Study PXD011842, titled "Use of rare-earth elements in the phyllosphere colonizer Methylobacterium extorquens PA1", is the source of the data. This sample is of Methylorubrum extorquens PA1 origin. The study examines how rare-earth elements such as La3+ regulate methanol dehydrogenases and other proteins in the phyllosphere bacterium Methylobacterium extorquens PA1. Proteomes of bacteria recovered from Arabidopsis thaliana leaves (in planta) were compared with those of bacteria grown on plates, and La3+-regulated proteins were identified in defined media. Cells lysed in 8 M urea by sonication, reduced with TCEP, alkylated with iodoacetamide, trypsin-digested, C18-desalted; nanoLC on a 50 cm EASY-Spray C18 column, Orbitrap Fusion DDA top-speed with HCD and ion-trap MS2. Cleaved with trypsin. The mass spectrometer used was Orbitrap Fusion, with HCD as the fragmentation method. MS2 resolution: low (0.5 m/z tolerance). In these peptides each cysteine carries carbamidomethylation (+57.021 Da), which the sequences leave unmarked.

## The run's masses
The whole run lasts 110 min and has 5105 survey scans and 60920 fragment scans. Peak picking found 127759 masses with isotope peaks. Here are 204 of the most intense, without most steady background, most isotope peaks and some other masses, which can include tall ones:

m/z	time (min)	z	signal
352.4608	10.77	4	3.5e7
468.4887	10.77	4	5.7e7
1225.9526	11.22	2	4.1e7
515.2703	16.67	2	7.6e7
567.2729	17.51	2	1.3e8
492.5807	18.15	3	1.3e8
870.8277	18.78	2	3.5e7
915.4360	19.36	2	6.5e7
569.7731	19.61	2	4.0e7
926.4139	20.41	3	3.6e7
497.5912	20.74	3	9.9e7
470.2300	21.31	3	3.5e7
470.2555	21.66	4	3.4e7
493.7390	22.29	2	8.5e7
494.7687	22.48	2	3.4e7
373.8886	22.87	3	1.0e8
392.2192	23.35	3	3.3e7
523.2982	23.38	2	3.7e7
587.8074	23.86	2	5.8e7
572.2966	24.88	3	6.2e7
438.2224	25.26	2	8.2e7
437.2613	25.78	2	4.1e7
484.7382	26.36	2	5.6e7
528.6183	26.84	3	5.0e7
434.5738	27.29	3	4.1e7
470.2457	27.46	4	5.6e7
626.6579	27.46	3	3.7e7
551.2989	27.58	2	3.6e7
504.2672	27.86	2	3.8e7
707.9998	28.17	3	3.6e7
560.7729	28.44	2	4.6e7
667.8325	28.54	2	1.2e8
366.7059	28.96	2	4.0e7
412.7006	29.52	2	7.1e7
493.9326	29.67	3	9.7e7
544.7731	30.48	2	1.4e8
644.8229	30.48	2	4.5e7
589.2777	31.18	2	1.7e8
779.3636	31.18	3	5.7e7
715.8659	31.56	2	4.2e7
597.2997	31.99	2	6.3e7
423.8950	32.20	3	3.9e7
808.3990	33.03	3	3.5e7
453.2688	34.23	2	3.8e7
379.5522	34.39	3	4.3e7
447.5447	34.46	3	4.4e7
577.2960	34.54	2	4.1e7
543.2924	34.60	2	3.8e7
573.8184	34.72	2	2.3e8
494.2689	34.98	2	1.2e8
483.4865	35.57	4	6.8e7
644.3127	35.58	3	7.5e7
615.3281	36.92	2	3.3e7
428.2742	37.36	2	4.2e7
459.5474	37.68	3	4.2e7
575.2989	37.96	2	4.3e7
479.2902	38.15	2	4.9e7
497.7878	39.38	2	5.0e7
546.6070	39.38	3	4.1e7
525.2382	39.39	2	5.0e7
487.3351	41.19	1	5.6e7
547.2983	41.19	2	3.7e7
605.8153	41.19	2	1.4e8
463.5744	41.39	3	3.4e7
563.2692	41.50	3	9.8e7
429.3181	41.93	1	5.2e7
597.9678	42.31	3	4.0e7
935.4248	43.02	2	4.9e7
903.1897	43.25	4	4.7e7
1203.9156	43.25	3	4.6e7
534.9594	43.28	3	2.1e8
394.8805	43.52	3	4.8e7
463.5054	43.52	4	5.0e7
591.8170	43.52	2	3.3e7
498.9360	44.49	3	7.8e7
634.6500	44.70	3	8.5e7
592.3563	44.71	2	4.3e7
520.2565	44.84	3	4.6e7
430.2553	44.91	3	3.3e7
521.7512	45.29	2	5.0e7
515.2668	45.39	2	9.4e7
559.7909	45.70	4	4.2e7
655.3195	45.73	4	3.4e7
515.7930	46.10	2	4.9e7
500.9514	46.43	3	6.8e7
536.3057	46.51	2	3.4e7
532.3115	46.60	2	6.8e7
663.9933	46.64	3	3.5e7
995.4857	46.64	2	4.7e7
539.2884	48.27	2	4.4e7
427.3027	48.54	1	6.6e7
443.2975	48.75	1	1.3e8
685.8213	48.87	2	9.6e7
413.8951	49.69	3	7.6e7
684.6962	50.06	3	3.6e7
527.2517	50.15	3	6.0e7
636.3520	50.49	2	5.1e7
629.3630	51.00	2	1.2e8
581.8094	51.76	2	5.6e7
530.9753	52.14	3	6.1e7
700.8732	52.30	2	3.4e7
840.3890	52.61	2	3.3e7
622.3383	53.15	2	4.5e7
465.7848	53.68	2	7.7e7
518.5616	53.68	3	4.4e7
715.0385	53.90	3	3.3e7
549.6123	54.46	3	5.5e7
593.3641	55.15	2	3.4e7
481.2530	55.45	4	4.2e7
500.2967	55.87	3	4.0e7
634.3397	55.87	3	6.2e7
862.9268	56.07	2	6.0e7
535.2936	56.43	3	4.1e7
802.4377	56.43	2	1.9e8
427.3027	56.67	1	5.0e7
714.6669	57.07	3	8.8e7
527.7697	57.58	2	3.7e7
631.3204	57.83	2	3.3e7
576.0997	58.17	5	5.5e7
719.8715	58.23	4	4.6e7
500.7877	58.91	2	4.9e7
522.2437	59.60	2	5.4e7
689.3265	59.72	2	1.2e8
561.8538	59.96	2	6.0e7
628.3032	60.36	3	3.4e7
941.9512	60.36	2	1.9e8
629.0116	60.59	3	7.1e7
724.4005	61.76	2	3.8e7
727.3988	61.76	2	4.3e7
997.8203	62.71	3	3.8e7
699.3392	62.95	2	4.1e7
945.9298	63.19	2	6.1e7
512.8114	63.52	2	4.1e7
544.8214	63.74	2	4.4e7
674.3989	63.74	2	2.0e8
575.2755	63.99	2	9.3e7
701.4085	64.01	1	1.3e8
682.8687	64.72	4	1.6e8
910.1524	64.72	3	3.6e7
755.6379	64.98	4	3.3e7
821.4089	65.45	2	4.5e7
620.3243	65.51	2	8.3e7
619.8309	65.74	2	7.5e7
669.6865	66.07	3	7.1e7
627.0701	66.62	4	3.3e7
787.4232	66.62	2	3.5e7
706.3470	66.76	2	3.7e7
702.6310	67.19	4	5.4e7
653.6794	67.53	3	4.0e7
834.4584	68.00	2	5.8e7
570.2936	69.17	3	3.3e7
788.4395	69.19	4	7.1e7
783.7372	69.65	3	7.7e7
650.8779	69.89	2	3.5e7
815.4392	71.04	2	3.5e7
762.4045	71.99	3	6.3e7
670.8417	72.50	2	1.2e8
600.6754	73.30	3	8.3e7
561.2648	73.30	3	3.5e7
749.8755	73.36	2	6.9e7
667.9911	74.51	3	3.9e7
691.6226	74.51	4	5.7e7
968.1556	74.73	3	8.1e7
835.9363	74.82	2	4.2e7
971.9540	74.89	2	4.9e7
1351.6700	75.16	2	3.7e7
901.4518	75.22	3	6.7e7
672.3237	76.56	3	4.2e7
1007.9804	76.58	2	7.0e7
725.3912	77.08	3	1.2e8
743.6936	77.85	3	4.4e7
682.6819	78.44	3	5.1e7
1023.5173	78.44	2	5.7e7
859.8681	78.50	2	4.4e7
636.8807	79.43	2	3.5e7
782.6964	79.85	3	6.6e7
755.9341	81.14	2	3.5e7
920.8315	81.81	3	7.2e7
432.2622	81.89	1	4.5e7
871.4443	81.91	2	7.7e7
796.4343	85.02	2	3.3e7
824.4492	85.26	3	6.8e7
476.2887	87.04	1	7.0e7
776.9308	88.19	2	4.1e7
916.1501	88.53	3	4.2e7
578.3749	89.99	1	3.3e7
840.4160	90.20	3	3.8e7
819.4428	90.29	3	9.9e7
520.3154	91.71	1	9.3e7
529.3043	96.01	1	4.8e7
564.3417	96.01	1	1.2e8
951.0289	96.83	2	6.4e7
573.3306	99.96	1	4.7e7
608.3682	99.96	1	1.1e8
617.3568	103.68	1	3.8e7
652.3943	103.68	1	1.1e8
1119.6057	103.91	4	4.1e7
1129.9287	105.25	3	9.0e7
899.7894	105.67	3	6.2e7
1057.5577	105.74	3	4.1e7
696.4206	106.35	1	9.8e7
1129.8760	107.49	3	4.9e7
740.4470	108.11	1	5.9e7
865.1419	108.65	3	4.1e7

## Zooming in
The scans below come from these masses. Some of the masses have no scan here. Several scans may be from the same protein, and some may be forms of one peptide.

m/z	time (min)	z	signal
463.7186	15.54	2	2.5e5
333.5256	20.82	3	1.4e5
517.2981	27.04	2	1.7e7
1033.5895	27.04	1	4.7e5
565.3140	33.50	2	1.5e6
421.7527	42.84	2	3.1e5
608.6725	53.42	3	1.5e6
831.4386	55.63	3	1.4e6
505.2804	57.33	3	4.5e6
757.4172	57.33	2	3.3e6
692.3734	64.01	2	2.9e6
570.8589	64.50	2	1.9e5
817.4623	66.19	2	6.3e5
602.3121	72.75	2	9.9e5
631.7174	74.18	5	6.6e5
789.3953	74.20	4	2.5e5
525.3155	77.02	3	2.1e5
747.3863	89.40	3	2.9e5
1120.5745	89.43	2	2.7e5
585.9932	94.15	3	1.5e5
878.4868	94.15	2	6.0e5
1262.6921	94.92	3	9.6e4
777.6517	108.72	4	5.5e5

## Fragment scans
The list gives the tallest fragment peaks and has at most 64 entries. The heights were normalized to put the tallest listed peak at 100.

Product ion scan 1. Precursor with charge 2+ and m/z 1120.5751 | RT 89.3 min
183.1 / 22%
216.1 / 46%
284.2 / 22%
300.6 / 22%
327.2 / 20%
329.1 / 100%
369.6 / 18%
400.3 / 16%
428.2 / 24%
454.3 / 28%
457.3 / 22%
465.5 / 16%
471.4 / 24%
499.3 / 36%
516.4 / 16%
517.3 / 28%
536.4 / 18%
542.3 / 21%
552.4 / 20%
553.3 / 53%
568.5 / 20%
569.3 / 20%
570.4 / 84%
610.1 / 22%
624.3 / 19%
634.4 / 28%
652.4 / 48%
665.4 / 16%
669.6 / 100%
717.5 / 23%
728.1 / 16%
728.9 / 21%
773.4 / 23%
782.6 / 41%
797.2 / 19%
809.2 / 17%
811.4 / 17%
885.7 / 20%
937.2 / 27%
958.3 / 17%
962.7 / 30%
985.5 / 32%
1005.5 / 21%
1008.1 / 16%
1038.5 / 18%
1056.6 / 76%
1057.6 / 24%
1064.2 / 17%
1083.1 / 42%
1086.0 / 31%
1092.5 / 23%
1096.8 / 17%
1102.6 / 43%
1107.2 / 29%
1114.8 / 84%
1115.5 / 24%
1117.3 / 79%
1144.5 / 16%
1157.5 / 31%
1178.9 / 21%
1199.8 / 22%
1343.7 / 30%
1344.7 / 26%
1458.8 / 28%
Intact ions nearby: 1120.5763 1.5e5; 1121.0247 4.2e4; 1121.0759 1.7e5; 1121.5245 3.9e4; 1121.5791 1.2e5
Hits:
1. TNLVAAVIDGETPEIAEEAAAR | 99%
From: Hopanoid biosynthesis-associated RND transporter HpnN (BK022_15480, A0A1S1P2Q0, Methylorubrum extorquens)
Annotated peaks:
m/z 216.1: b2+
m/z 329.1: b3+
m/z 400.3: a4+
m/z 428.2: b4+
m/z 471.4: a5+
m/z 499.3: b5+
m/z 517.3: y5+
m/z 542.3: a6+
m/z 552.4: b6-H2O+
m/z 553.3: b6-NH3+
m/z 570.4: b6+
m/z 652.4: b7-NH3+
m/z 669.6: b7+
m/z 717.5: y7+
m/z 782.6: b8+
m/z 1038.5: y10-H2O+
m/z 1056.6: y10+
m/z 1057.6: y10+ isotope
m/z 1157.5: y11+
m/z 1343.7: y13+
m/z 1344.7: y13+ isotope
m/z 1458.8: y14+

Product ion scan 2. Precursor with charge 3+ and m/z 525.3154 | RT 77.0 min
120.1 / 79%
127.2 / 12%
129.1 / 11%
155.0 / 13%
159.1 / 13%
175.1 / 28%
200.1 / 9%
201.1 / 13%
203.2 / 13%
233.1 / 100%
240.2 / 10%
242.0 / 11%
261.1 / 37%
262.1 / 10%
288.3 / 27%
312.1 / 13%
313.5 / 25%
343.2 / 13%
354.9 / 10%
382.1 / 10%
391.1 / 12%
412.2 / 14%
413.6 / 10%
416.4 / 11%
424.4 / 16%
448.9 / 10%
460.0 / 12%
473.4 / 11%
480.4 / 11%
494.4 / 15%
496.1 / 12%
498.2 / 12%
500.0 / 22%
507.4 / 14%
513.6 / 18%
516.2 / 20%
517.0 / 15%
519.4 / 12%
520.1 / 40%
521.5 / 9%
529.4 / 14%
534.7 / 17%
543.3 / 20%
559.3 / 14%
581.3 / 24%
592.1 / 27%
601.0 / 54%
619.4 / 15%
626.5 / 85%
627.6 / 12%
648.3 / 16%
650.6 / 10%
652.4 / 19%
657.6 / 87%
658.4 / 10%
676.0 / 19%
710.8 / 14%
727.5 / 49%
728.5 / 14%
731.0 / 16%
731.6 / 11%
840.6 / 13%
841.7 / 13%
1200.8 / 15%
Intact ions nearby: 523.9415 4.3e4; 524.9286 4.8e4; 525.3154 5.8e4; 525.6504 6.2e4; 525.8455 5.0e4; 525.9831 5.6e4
Hits:
1. LFLDSGTLTPLLKR | 99%
From: HTH-type transcriptional regulator TtmR (ttmR, P0DX95, Methylorubrum extorquens)
Annotated peaks:
m/z 120.1: imm(F)
m/z 175.1: y1+
m/z 233.1: a2+
m/z 261.1: b2+
m/z 416.4: y3+
m/z 424.4: b8++
m/z 500.0: y9++
m/z 519.4: precursor-H2O+++
m/z 529.4: y4+
m/z 543.3: y10++
m/z 601.0: y11++
m/z 626.5: y5+
m/z 627.6: y5+ isotope
m/z 657.6: y12++
m/z 727.5: y6+
m/z 728.5: y6+ isotope
m/z 731.0: y13++
m/z 840.6: y7+
m/z 1200.8: y11+

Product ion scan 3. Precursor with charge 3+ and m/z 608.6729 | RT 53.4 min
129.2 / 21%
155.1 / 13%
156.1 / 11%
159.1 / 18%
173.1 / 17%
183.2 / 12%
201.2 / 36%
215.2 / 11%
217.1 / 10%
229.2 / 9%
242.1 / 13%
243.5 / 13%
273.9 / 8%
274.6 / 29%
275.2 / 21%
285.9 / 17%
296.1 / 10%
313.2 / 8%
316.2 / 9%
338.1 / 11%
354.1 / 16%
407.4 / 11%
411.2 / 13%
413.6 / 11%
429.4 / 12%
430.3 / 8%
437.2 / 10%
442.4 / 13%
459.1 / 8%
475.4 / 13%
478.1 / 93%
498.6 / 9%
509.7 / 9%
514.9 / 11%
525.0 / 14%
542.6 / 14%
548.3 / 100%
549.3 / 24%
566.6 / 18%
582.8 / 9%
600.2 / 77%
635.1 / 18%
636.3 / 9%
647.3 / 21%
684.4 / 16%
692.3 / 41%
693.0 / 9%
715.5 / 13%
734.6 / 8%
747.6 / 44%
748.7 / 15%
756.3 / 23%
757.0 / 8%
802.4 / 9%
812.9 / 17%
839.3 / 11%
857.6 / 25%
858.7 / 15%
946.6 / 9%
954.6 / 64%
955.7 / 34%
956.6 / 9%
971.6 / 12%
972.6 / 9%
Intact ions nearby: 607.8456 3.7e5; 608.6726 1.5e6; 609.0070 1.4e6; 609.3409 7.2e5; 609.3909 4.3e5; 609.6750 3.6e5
Hits:
1. EALQNGEKPPLVPIYR | 99%
From: Uncharacterized protein (KEC54_19565, A0AAX3WDK3, Methylorubrum extorquens)
Annotated peaks:
m/z 173.1: a2+
m/z 201.2: b2+
m/z 296.1: b3-H2O+
m/z 338.1: y2+
m/z 442.4: b4+
m/z 478.1: y8++
m/z 548.3: y4+
m/z 549.3: y4+ isotope
m/z 635.1: y11++
m/z 647.3: y5+
m/z 692.3: y12++
m/z 756.3: y13++
m/z 857.6: y7+
m/z 858.7: y7+ isotope
m/z 954.6: y8+
m/z 955.7: y8+ isotope

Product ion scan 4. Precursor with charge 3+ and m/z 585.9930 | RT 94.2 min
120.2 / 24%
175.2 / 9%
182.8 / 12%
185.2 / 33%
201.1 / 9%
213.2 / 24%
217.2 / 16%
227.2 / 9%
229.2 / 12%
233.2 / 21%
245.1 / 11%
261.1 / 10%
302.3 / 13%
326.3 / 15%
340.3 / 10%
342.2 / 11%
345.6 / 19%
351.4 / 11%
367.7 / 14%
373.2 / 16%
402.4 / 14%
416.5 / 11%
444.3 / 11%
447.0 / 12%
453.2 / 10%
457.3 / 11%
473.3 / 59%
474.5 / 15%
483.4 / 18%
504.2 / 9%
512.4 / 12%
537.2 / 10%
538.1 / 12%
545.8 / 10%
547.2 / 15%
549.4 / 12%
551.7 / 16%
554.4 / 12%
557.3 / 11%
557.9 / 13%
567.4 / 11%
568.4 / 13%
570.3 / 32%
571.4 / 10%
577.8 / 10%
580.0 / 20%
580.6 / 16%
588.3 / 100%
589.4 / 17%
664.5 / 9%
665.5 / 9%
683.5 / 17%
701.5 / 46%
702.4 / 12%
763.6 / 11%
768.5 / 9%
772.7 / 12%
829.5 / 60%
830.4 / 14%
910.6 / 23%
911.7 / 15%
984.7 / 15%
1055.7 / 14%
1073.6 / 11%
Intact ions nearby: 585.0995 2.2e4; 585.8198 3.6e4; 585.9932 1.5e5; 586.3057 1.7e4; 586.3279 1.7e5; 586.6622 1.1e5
Hits:
1. VLLLDEPFGALDAQVR | 99%
From: ABC transporter, ATPase putative sulfate/thiosulfate transporter (cysA, A0A1P8QKU1, Methylorubrum extorquens)
Annotated peaks:
m/z 120.2: imm(F)
m/z 175.2: y1+
m/z 185.2: a2+
m/z 213.2: b2+
m/z 326.3: b3+
m/z 351.4: y6++
m/z 473.3: y4+
m/z 474.5: y4+ isotope
m/z 537.2: y10++
m/z 554.4: b5+
m/z 588.3: y5+
m/z 589.4: y5+ isotope
m/z 683.5: b6+
m/z 701.5: y6+
m/z 702.4: y6+ isotope
m/z 772.7: y14++
m/z 829.5: y8+
m/z 830.4: y8+ isotope
m/z 984.7: b9+
m/z 1055.7: b10+
m/z 1073.6: y10+

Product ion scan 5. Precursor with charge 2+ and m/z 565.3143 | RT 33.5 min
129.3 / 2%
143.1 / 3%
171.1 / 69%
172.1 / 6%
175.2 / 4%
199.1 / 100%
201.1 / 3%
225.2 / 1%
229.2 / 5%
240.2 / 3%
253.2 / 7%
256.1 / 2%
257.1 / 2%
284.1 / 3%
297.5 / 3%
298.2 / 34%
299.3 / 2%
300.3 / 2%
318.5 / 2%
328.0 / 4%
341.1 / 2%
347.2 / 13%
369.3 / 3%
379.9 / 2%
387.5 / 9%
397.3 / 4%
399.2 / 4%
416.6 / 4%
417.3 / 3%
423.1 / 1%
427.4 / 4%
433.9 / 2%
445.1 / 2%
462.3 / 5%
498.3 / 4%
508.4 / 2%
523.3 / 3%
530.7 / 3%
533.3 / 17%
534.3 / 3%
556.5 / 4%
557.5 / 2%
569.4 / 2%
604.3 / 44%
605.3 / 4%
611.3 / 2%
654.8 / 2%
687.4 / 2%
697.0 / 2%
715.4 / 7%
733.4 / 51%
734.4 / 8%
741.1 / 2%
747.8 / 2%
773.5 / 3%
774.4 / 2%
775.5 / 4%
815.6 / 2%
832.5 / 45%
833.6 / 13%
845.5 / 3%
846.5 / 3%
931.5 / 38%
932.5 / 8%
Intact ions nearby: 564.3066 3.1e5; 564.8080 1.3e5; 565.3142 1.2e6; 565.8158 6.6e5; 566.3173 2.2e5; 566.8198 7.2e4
Hits:
1. VVVVEAADTAR | 99%
From: ABC transporter, ATPase putative sulfate/thiosulfate transporter (cysA, A0A1P8QKU1, Methylorubrum extorquens)
Annotated peaks:
m/z 171.1: a2+
m/z 175.2: y1+
m/z 199.1: b2+
m/z 229.2: y2-NH3+
m/z 298.2: b3+
m/z 347.2: y3+
m/z 369.3: a4+
m/z 397.3: b4+
m/z 462.3: y4+
m/z 533.3: y5+
m/z 534.3: y5+ isotope
m/z 569.4: a6+
m/z 604.3: y6+
m/z 605.3: y6+ isotope
m/z 715.4: y7-H2O+
m/z 733.4: y7+
m/z 734.4: y7+ isotope
m/z 832.5: y8+
m/z 833.6: y8+ isotope
m/z 931.5: y9+
m/z 932.5: y9+ isotope

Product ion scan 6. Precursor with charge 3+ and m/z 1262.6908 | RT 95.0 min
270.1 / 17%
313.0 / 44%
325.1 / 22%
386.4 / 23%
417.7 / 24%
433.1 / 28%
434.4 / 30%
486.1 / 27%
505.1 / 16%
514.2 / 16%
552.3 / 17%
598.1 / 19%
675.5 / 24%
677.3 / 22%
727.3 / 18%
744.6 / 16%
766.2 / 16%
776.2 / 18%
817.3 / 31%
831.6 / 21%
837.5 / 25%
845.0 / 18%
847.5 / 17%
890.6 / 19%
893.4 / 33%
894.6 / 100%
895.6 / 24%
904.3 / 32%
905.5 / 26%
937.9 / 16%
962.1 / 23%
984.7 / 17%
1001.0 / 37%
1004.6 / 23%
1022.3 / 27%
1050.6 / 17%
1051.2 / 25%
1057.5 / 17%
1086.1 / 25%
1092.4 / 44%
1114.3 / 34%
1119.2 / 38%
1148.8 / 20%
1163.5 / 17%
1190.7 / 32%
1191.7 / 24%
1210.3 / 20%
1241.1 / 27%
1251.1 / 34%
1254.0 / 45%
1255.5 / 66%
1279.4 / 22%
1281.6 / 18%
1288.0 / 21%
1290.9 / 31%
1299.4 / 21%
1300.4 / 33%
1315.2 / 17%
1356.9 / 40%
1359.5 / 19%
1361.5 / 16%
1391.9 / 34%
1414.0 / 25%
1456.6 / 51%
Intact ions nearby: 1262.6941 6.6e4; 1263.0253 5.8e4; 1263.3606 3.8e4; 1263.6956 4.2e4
Hits: no reliable match

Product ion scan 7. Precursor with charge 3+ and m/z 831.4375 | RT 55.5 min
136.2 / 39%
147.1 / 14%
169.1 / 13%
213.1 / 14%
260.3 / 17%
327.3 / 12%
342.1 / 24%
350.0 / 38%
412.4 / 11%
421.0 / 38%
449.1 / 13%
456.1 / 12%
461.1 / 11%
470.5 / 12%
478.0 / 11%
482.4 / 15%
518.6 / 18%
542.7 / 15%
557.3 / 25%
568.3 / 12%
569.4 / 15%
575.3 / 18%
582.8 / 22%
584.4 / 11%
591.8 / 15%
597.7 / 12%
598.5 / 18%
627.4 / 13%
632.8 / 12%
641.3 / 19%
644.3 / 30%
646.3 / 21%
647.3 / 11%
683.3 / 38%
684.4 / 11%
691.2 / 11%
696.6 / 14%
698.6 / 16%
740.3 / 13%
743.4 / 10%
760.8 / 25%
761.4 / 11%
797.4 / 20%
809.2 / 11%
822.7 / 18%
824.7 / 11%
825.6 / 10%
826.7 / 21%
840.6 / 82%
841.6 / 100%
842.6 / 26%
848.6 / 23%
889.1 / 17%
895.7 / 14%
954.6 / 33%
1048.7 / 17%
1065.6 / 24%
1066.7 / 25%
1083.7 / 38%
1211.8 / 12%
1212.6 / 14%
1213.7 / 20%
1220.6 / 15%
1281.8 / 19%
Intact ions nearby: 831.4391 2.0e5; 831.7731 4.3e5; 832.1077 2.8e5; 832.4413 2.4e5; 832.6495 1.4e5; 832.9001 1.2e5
Hits:
1. GRLEQVGTPDEVQENPVSPTVLK | 99%
From: ABC transporter, ATPase putative sulfate/thiosulfate transporter (cysA, A0A1P8QKU1, Methylorubrum extorquens)
Annotated peaks:
m/z 147.1: y1+
m/z 260.3: y2+
m/z 327.3: b3+
m/z 421.0: y8++
m/z 478.0: y9++
m/z 557.3: y5+
m/z 582.8: b11-H2O++
m/z 584.4: b5+
m/z 591.8: b11++
m/z 627.4: y6-NH3+
m/z 641.3: b12++
m/z 644.3: y6+
m/z 683.3: b6+
m/z 684.4: b6+ isotope
m/z 696.6: b13-H2O++
m/z 826.7: y15++
m/z 840.6: y8+
m/z 841.6: b8+
m/z 842.6: b8+ isotope
m/z 954.6: y9+
m/z 1065.6: y10-H2O+
m/z 1066.7: y10-NH3+
m/z 1083.7: y10+
m/z 1211.8: y11+
m/z 1281.8: b12+

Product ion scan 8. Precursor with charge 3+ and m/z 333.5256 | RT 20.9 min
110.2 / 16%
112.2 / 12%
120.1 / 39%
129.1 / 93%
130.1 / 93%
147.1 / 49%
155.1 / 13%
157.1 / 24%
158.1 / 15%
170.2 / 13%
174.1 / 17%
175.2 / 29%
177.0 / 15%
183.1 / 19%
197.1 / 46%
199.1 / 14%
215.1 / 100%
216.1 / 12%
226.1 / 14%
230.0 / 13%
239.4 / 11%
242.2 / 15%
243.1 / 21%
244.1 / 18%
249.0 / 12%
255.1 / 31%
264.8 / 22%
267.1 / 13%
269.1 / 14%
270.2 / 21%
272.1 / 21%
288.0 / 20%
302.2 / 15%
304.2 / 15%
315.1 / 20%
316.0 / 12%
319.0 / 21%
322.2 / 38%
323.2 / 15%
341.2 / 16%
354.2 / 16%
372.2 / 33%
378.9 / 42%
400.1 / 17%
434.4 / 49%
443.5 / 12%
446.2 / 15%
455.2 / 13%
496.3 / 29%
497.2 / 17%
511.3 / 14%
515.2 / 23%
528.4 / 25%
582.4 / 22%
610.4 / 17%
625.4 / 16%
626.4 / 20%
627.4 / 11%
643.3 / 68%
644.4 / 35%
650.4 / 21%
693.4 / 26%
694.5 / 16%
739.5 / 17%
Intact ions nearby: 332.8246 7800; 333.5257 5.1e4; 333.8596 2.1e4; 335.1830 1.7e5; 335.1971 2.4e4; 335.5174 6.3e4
Hits:
1. IEIDRPGAK | 99%
From: ABC transporter, ATPase putative sulfate/thiosulfate transporter (cysA, A0A1P8QKU1, Methylorubrum extorquens)
Annotated peaks:
m/z 129.1: y1-H2O+
m/z 147.1: y1+
m/z 215.1: a2+
m/z 243.1: b2+
m/z 264.8: y5++
m/z 322.2: y6++
m/z 372.2: y4+
m/z 378.9: y7++
m/z 443.5: y8++
m/z 528.4: y5+
m/z 643.3: y6+
m/z 644.4: y6+ isotope

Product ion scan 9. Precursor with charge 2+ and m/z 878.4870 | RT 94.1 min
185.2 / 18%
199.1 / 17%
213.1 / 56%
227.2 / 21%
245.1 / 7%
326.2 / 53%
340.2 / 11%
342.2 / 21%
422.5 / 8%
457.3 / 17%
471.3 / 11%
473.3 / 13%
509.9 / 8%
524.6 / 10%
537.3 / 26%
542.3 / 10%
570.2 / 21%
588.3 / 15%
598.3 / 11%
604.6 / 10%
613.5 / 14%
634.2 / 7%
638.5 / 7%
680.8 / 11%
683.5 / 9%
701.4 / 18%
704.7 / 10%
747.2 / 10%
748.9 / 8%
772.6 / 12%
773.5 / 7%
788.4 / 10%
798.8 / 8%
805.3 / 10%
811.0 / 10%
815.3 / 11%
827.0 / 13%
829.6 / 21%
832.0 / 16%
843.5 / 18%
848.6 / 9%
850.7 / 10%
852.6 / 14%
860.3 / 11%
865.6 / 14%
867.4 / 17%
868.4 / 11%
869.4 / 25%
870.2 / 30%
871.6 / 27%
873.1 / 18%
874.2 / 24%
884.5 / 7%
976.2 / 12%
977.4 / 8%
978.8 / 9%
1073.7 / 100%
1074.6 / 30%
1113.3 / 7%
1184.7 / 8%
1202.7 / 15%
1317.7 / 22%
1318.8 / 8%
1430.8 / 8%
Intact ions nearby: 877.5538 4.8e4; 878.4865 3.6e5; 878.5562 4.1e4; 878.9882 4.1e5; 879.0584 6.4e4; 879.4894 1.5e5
Same neutral mass as scan 4, at another charge and at about the same time. The peaks in common include that scan's b2+, b3+, b6+, y4+, y5+, y6+, y8+ and y10+.
Hits:
1. VLLLDEPFGALDAQVR | 99%
From: ABC transporter, ATPase putative sulfate/thiosulfate transporter (cysA, A0A1P8QKU1, Methylorubrum extorquens)
Annotated peaks:
m/z 185.2: a2+
m/z 213.1: b2+
m/z 326.2: b3+
m/z 473.3: y4+
m/z 570.2: y5-H2O+
m/z 588.3: y5+
m/z 683.5: b6+
m/z 701.4: y6+
m/z 772.6: y7+ or y14++
m/z 829.6: y8+
m/z 869.4: precursor-H2O++
m/z 1073.7: y10+
m/z 1074.6: y10+ isotope
m/z 1184.7: y11-H2O+
m/z 1202.7: y11+
m/z 1317.7: y12+
m/z 1318.8: y12+ isotope
m/z 1430.8: y13+

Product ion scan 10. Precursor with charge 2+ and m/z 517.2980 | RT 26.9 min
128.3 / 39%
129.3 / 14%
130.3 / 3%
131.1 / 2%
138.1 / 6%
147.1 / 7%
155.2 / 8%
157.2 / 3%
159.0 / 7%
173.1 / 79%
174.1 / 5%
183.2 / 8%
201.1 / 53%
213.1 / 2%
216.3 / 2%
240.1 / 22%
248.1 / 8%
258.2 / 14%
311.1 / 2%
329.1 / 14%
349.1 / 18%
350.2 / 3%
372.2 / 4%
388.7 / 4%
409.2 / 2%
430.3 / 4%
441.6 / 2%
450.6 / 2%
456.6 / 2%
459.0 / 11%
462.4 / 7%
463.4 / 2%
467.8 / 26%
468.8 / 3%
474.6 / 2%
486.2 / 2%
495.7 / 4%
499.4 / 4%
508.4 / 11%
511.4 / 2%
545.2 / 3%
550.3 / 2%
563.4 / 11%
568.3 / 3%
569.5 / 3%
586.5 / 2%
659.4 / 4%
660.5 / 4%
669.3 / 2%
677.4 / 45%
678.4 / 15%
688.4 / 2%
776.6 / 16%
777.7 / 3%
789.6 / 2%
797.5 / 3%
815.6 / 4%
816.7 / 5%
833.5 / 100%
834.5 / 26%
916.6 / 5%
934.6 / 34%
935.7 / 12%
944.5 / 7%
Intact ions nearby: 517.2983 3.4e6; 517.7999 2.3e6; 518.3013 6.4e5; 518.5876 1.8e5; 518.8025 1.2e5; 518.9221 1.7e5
Hits:
1. VTGVNTLTTK | 99%
From: Large ribosomal subunit protein uL23 (rplW, A9W4Q3, Methylorubrum extorquens)
Annotated peaks:
m/z 147.1: y1+
m/z 173.1: a2+
m/z 183.2: b2-H2O+
m/z 201.1: b2+
m/z 240.1: b3-H2O+
m/z 248.1: y2+
m/z 258.2: b3+
m/z 329.1: a4+
m/z 349.1: y3+
m/z 350.2: y3+ isotope
m/z 388.7: y7++
m/z 459.0: y9-H2O++
m/z 462.4: y4+
m/z 463.4: y4+ isotope
m/z 467.8: y9++
m/z 508.4: precursor-H2O++
m/z 563.4: y5+
m/z 659.4: y6-H2O+
m/z 677.4: y6+
m/z 678.4: y6+ isotope
m/z 776.6: y7+
m/z 777.7: y7+ isotope
m/z 815.6: y8-H2O+
m/z 833.5: y8+
m/z 834.5: y8+ isotope
m/z 916.6: y9-H2O+
m/z 934.6: y9+
m/z 935.7: y9+ isotope

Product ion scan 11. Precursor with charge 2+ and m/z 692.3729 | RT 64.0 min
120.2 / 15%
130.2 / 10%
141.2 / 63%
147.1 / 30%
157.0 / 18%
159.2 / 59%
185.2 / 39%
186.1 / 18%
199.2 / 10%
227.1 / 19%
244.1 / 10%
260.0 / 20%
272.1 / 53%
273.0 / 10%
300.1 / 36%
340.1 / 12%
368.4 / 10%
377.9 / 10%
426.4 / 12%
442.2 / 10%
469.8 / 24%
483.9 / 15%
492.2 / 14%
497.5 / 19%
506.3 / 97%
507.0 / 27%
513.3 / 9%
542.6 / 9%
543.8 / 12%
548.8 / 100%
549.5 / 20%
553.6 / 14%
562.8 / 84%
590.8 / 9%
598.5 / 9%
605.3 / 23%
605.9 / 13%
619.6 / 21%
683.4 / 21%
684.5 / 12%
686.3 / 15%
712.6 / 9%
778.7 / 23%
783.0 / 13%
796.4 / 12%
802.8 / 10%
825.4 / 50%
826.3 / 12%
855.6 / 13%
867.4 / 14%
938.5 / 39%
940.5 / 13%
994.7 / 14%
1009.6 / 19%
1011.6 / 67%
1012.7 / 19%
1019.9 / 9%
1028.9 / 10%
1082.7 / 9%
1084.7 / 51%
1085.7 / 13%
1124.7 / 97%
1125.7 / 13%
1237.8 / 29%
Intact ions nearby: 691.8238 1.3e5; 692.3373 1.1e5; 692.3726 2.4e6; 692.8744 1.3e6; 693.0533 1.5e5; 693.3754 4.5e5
Hits:
1. IWGADRPSGALLAG | 99%
From: Ribosomal silencing factor RsfS (rsfS, A0AAX3WRM9, Methylorubrum extorquens)
Annotated peaks:
m/z 147.1: y2+
m/z 159.2: imm(W)
m/z 272.1: a2+
m/z 300.1: b2+
m/z 426.4: y5-H2O+
m/z 506.3: b10++
m/z 562.8: b11++
m/z 619.6: b12++
m/z 683.4: precursor-H2O++
m/z 796.4: b7+
m/z 940.5: b9+
m/z 1009.6: y11-H2O+
m/z 1011.6: b10+
m/z 1012.7: b10+ isotope
m/z 1084.7: y12+
m/z 1085.7: y12+ isotope
m/z 1124.7: b11+
m/z 1125.7: b11+ isotope
m/z 1237.8: b12+

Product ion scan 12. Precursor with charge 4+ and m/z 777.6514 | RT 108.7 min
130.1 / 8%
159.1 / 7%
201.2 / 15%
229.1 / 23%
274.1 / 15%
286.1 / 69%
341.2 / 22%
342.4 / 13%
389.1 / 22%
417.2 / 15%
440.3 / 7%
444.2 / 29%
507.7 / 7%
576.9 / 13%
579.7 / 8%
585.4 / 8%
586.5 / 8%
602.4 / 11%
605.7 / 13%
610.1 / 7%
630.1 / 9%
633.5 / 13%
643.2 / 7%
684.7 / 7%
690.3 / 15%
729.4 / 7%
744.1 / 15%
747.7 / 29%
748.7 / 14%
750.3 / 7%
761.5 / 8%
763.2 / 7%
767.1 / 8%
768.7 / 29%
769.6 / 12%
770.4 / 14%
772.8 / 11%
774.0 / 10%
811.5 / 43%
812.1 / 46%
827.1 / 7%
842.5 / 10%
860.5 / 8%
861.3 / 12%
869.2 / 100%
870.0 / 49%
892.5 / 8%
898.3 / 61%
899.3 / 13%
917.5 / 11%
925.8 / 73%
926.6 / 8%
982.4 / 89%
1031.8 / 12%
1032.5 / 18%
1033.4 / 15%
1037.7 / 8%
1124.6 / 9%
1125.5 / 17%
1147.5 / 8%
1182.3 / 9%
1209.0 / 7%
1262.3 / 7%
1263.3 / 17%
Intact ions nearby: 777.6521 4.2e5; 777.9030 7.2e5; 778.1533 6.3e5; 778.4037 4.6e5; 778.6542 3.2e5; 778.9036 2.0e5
Hits:
1. VEGMPACDWVLIDAGDILVHIFRPEVR | 99%
From: Ribosomal silencing factor RsfS (rsfS, A0AAX3WRM9, Methylorubrum extorquens)
Annotated peaks:
m/z 159.1: imm(W)
m/z 201.2: a2+
m/z 229.1: b2+
m/z 274.1: y2+
m/z 286.1: b3+
m/z 389.1: a4+
m/z 417.2: b4+
m/z 576.9: y9++
m/z 579.7: y15+++
m/z 585.4: b6+
m/z 633.5: y10++
m/z 690.3: y11++
m/z 744.1: b13++
m/z 747.7: y12++
m/z 750.3: y19+++
m/z 767.1: y13-H2O++
m/z 770.4: b14-H2O++
m/z 811.5: y14++
m/z 869.2: y15++
m/z 925.8: y16++
m/z 982.4: y17++
m/z 1031.8: y18++
m/z 1124.6: y19++
m/z 1182.3: y20++
m/z 1262.3: y21++

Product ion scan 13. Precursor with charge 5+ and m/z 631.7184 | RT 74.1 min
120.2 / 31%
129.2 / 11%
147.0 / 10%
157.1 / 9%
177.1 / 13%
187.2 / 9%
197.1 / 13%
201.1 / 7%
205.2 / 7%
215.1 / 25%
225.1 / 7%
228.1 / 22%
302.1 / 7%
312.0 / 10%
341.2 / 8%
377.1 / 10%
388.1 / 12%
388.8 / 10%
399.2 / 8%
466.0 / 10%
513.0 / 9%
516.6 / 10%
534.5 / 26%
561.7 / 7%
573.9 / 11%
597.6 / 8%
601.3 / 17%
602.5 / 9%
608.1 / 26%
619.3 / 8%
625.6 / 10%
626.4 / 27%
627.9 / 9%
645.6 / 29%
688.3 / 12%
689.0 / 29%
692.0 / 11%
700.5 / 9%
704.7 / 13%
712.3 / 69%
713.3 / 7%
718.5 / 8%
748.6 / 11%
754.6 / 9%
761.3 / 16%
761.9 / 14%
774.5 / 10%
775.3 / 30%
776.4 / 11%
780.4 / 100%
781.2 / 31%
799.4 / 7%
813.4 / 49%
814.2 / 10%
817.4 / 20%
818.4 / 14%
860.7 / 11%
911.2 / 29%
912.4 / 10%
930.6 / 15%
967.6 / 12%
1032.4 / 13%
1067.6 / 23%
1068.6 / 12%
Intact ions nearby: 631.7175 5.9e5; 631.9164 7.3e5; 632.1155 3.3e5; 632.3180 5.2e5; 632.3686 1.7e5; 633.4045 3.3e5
Hits:
1. EISSSDVVGFAEITGDRNPIHLSEHFAAR | 99%
From: 3-hydroxybutyryl-CoA dehydratase (croR, A0A1S1NVD2, Methylorubrum extorquens)
Annotated peaks:
m/z 120.2: imm(F)
m/z 157.1: y1-H2O+
m/z 215.1: a2+
m/z 225.1: b2-H2O+
m/z 302.1: a3+
m/z 399.2: b4-H2O+
m/z 534.5: y9++
m/z 601.3: y5+
m/z 602.5: y5+ isotope
m/z 619.3: b6+
m/z 712.3: y19+++ or y6-H2O+
m/z 780.4: y21+++ or b22+++
m/z 813.4: y22+++
m/z 817.4: y7+ or b8+
m/z 860.7: y15++
m/z 911.2: y16++
m/z 930.6: y8+ or b18-H2O++
m/z 967.6: y17++
m/z 1032.4: y18++
m/z 1067.6: y9+ or y19++

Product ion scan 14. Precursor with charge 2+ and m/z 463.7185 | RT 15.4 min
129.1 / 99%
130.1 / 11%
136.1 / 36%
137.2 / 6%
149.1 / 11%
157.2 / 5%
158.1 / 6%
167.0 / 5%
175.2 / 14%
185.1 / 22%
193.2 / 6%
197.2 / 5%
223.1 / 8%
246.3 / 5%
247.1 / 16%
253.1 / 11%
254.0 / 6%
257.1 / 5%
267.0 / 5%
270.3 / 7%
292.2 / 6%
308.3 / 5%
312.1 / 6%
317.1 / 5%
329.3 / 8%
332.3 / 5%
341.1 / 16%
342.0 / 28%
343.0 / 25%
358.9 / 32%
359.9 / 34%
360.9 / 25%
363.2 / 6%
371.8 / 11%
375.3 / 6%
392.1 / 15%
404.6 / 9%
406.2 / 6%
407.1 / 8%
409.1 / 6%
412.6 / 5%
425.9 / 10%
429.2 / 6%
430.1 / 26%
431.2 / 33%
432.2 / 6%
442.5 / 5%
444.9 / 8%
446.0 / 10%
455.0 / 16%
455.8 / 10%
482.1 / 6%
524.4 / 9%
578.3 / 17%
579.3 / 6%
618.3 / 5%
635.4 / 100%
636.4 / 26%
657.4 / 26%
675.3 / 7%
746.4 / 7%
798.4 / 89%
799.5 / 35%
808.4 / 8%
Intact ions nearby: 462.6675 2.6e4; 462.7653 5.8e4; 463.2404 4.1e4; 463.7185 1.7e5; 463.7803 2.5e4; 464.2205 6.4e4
Hits:
1. KYGWGCR | 99%
From: Uncharacterized protein (KEC54_19565, A0AAX3WDK3, Methylorubrum extorquens)
Annotated peaks:
m/z 136.1: imm(Y)
m/z 157.2: y1-H2O+
m/z 158.1: y1-NH3+
m/z 175.2: y1+
m/z 292.2: b2+
m/z 317.1: y2-H2O+
m/z 332.3: b3-NH3+
m/z 375.3: y3-NH3+
m/z 392.1: y3+
m/z 455.0: precursor-H2O++
m/z 578.3: y4+
m/z 579.3: y4+ isotope
m/z 618.3: y5-NH3+
m/z 635.4: y5+
m/z 636.4: y5+ isotope
m/z 798.4: y6+
m/z 799.5: y6+ isotope

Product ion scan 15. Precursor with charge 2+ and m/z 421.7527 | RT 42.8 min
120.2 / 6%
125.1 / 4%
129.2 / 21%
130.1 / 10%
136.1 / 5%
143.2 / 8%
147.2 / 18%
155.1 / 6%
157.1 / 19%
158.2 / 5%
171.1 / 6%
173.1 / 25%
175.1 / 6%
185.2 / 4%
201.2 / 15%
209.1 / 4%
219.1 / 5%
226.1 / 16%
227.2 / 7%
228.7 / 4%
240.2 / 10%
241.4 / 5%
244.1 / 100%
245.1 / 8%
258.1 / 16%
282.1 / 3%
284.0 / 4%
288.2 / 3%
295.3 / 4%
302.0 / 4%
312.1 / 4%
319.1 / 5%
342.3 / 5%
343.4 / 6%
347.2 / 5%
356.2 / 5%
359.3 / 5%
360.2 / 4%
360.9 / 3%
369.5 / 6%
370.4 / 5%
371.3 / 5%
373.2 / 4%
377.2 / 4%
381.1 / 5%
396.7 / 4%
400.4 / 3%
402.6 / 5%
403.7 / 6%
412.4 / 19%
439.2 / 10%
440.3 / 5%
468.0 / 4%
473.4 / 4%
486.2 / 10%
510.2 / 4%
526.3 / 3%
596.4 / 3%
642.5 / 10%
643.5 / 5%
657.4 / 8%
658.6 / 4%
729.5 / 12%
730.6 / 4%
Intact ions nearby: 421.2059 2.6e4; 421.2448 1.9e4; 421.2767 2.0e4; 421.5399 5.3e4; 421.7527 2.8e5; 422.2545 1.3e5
Hits:
1. LSGLLDPK | 99%
From: Hopanoid biosynthesis-associated RND transporter HpnN (BK022_15480, A0A1S1P2Q0, Methylorubrum extorquens)
Annotated peaks:
m/z 129.2: y1-H2O+
m/z 147.2: y1+
m/z 173.1: a2+
m/z 201.2: b2+
m/z 226.1: y2-H2O+
m/z 240.2: b3-H2O+
m/z 244.1: y2+
m/z 258.1: b3+
m/z 359.3: y3+
m/z 642.5: y6+
m/z 643.5: y6+ isotope
m/z 729.5: y7+
m/z 730.6: y7+ isotope

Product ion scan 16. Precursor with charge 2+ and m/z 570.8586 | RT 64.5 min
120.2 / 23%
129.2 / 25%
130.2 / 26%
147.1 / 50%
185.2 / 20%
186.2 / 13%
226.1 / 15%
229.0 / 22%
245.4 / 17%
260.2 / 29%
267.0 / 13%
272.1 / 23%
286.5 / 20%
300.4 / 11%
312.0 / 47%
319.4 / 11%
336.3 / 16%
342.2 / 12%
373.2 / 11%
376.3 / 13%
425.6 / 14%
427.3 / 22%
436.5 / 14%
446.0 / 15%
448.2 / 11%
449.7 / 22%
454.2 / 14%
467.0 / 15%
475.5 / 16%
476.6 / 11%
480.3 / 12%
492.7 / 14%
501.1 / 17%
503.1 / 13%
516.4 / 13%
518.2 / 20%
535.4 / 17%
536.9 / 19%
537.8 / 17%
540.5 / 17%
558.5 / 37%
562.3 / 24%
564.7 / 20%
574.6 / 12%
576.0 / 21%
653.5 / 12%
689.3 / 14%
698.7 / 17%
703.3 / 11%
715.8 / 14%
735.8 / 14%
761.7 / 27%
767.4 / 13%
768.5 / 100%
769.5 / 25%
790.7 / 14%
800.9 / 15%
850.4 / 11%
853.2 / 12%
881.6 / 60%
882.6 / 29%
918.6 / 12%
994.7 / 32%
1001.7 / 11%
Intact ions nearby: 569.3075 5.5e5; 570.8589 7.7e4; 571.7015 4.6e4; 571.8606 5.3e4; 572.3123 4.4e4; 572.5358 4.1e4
Hits:
1. RVGNLLDLIK | 99%
From: ABC transporter, ATPase putative sulfate/thiosulfate transporter (cysA, A0A1P8QKU1, Methylorubrum extorquens)
Annotated peaks:
m/z 129.2: a1+ or y1-H2O+
m/z 147.1: y1+
m/z 260.2: y2+
m/z 373.2: y3+
m/z 427.3: b4+
m/z 540.5: b5+
m/z 653.5: b6+
m/z 768.5: b7+
m/z 769.5: b7+ isotope
m/z 881.6: b8+
m/z 882.6: b8+ isotope
m/z 994.7: b9+

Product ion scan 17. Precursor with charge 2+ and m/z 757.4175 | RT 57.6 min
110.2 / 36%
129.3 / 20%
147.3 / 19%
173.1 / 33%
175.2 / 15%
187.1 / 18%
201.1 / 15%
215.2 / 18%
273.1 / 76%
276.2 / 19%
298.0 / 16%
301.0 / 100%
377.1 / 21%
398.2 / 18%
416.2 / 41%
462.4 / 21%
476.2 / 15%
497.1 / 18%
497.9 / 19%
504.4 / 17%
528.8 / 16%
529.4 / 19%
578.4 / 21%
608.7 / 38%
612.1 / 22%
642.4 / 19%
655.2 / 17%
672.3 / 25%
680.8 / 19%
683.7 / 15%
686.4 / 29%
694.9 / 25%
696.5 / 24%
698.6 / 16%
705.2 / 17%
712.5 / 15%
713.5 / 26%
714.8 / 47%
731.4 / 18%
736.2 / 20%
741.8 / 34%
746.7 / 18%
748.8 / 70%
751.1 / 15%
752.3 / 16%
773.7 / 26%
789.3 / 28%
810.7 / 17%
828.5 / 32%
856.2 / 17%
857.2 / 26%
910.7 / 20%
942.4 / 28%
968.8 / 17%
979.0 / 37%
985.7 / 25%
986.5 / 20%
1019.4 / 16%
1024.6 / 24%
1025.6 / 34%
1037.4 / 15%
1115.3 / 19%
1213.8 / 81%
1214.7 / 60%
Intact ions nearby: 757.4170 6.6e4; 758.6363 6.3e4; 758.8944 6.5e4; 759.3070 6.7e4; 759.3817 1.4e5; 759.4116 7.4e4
Hits:
1. HYDIIVSPVITEK | 99%
From: Large ribosomal subunit protein uL23 (rplW, A9W4Q3, Methylorubrum extorquens)
Annotated peaks:
m/z 129.3: y1-H2O+
m/z 147.3: y1+
m/z 273.1: a2+
m/z 276.2: y2+
m/z 301.0: b2+
m/z 398.2: b3-H2O+
m/z 416.2: b3+
m/z 529.4: b4+
m/z 642.4: b5+
m/z 686.4: y6+
m/z 748.8: precursor-H2O++
m/z 828.5: b7+
m/z 985.7: y9+
m/z 1024.6: b9+
m/z 1213.8: y11+
m/z 1214.7: y11+ isotope

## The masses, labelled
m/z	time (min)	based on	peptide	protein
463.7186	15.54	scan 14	KYGWGCR	Uncharacterized protein (A0AAX3WDK3)
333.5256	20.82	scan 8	IEIDRPGAK	cysA
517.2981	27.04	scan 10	VTGVNTLTTK	rplW
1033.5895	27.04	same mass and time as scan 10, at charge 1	VTGVNTLTTK	rplW
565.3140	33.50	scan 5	VVVVEAADTAR	cysA
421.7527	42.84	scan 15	LSGLLDPK	Hopanoid biosynthesis-associated RND transporter HpnN (A0A1S1P2Q0)
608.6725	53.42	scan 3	EALQNGEKPPLVPIYR	Uncharacterized protein (A0AAX3WDK3)
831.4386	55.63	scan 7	GRLEQVGTPDEVQENPVSPTVLK	cysA
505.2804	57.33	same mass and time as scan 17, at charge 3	HYDIIVSPVITEK	rplW
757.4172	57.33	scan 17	HYDIIVSPVITEK	rplW
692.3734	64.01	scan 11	IWGADRPSGALLAG	rsfS
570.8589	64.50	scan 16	RVGNLLDLIK	cysA
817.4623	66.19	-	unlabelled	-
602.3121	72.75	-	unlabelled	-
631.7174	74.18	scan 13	EISSSDVVGFAEITGDRNPIHLSEHFAAR	croR
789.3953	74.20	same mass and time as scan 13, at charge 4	EISSSDVVGFAEITGDRNPIHLSEHFAAR	croR
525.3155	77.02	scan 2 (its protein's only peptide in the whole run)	LFLDSGTLTPLLKR	ttmR (rests on one peptide)
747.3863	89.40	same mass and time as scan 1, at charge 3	TNLVAAVIDGETPEIAEEAAAR	Hopanoid biosynthesis-associated RND transporter HpnN (A0A1S1P2Q0)
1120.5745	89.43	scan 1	TNLVAAVIDGETPEIAEEAAAR	Hopanoid biosynthesis-associated RND transporter HpnN (A0A1S1P2Q0)
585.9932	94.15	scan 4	VLLLDEPFGALDAQVR	cysA
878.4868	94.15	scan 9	VLLLDEPFGALDAQVR	cysA
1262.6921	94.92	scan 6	unlabelled	-
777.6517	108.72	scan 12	VEGMPACDWVLIDAGDILVHIFRPEVR	rsfS

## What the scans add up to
- Scans 1 and 15: 2 peptides of Hopanoid biosynthesis-associated RND transporter HpnN (BK022_15480, A0A1S1P2Q0, Methylorubrum extorquens). These scans cover residues 66-87 and 633-640 of its 882 residues.
- Scans 3 and 14: 2 peptides of Uncharacterized protein (KEC54_19565, A0AAX3WDK3, Methylorubrum extorquens). These scans cover residues 46-52 and 76-91 of its 114 residues.
- Scans 4, 5, 7, 8, 9 and 16: 5 peptides of ABC transporter, ATPase putative sulfate/thiosulfate transporter (cysA, A0A1P8QKU1, Methylorubrum extorquens). These scans cover residues 120-129, 161-176, 217-239 and 310-329 of its 347 residues.
- Scans 10 and 17: 2 peptides of Large ribosomal subunit protein uL23 (rplW, A9W4Q3, Methylorubrum extorquens). These scans cover residues 7-19 and 54-63 of its 98 residues.
- Scans 11 and 12: 2 peptides of Ribosomal silencing factor RsfS (rsfS, A0AAX3WRM9, Methylorubrum extorquens). These scans cover residues 81-107 and 115-128 of its 128 residues.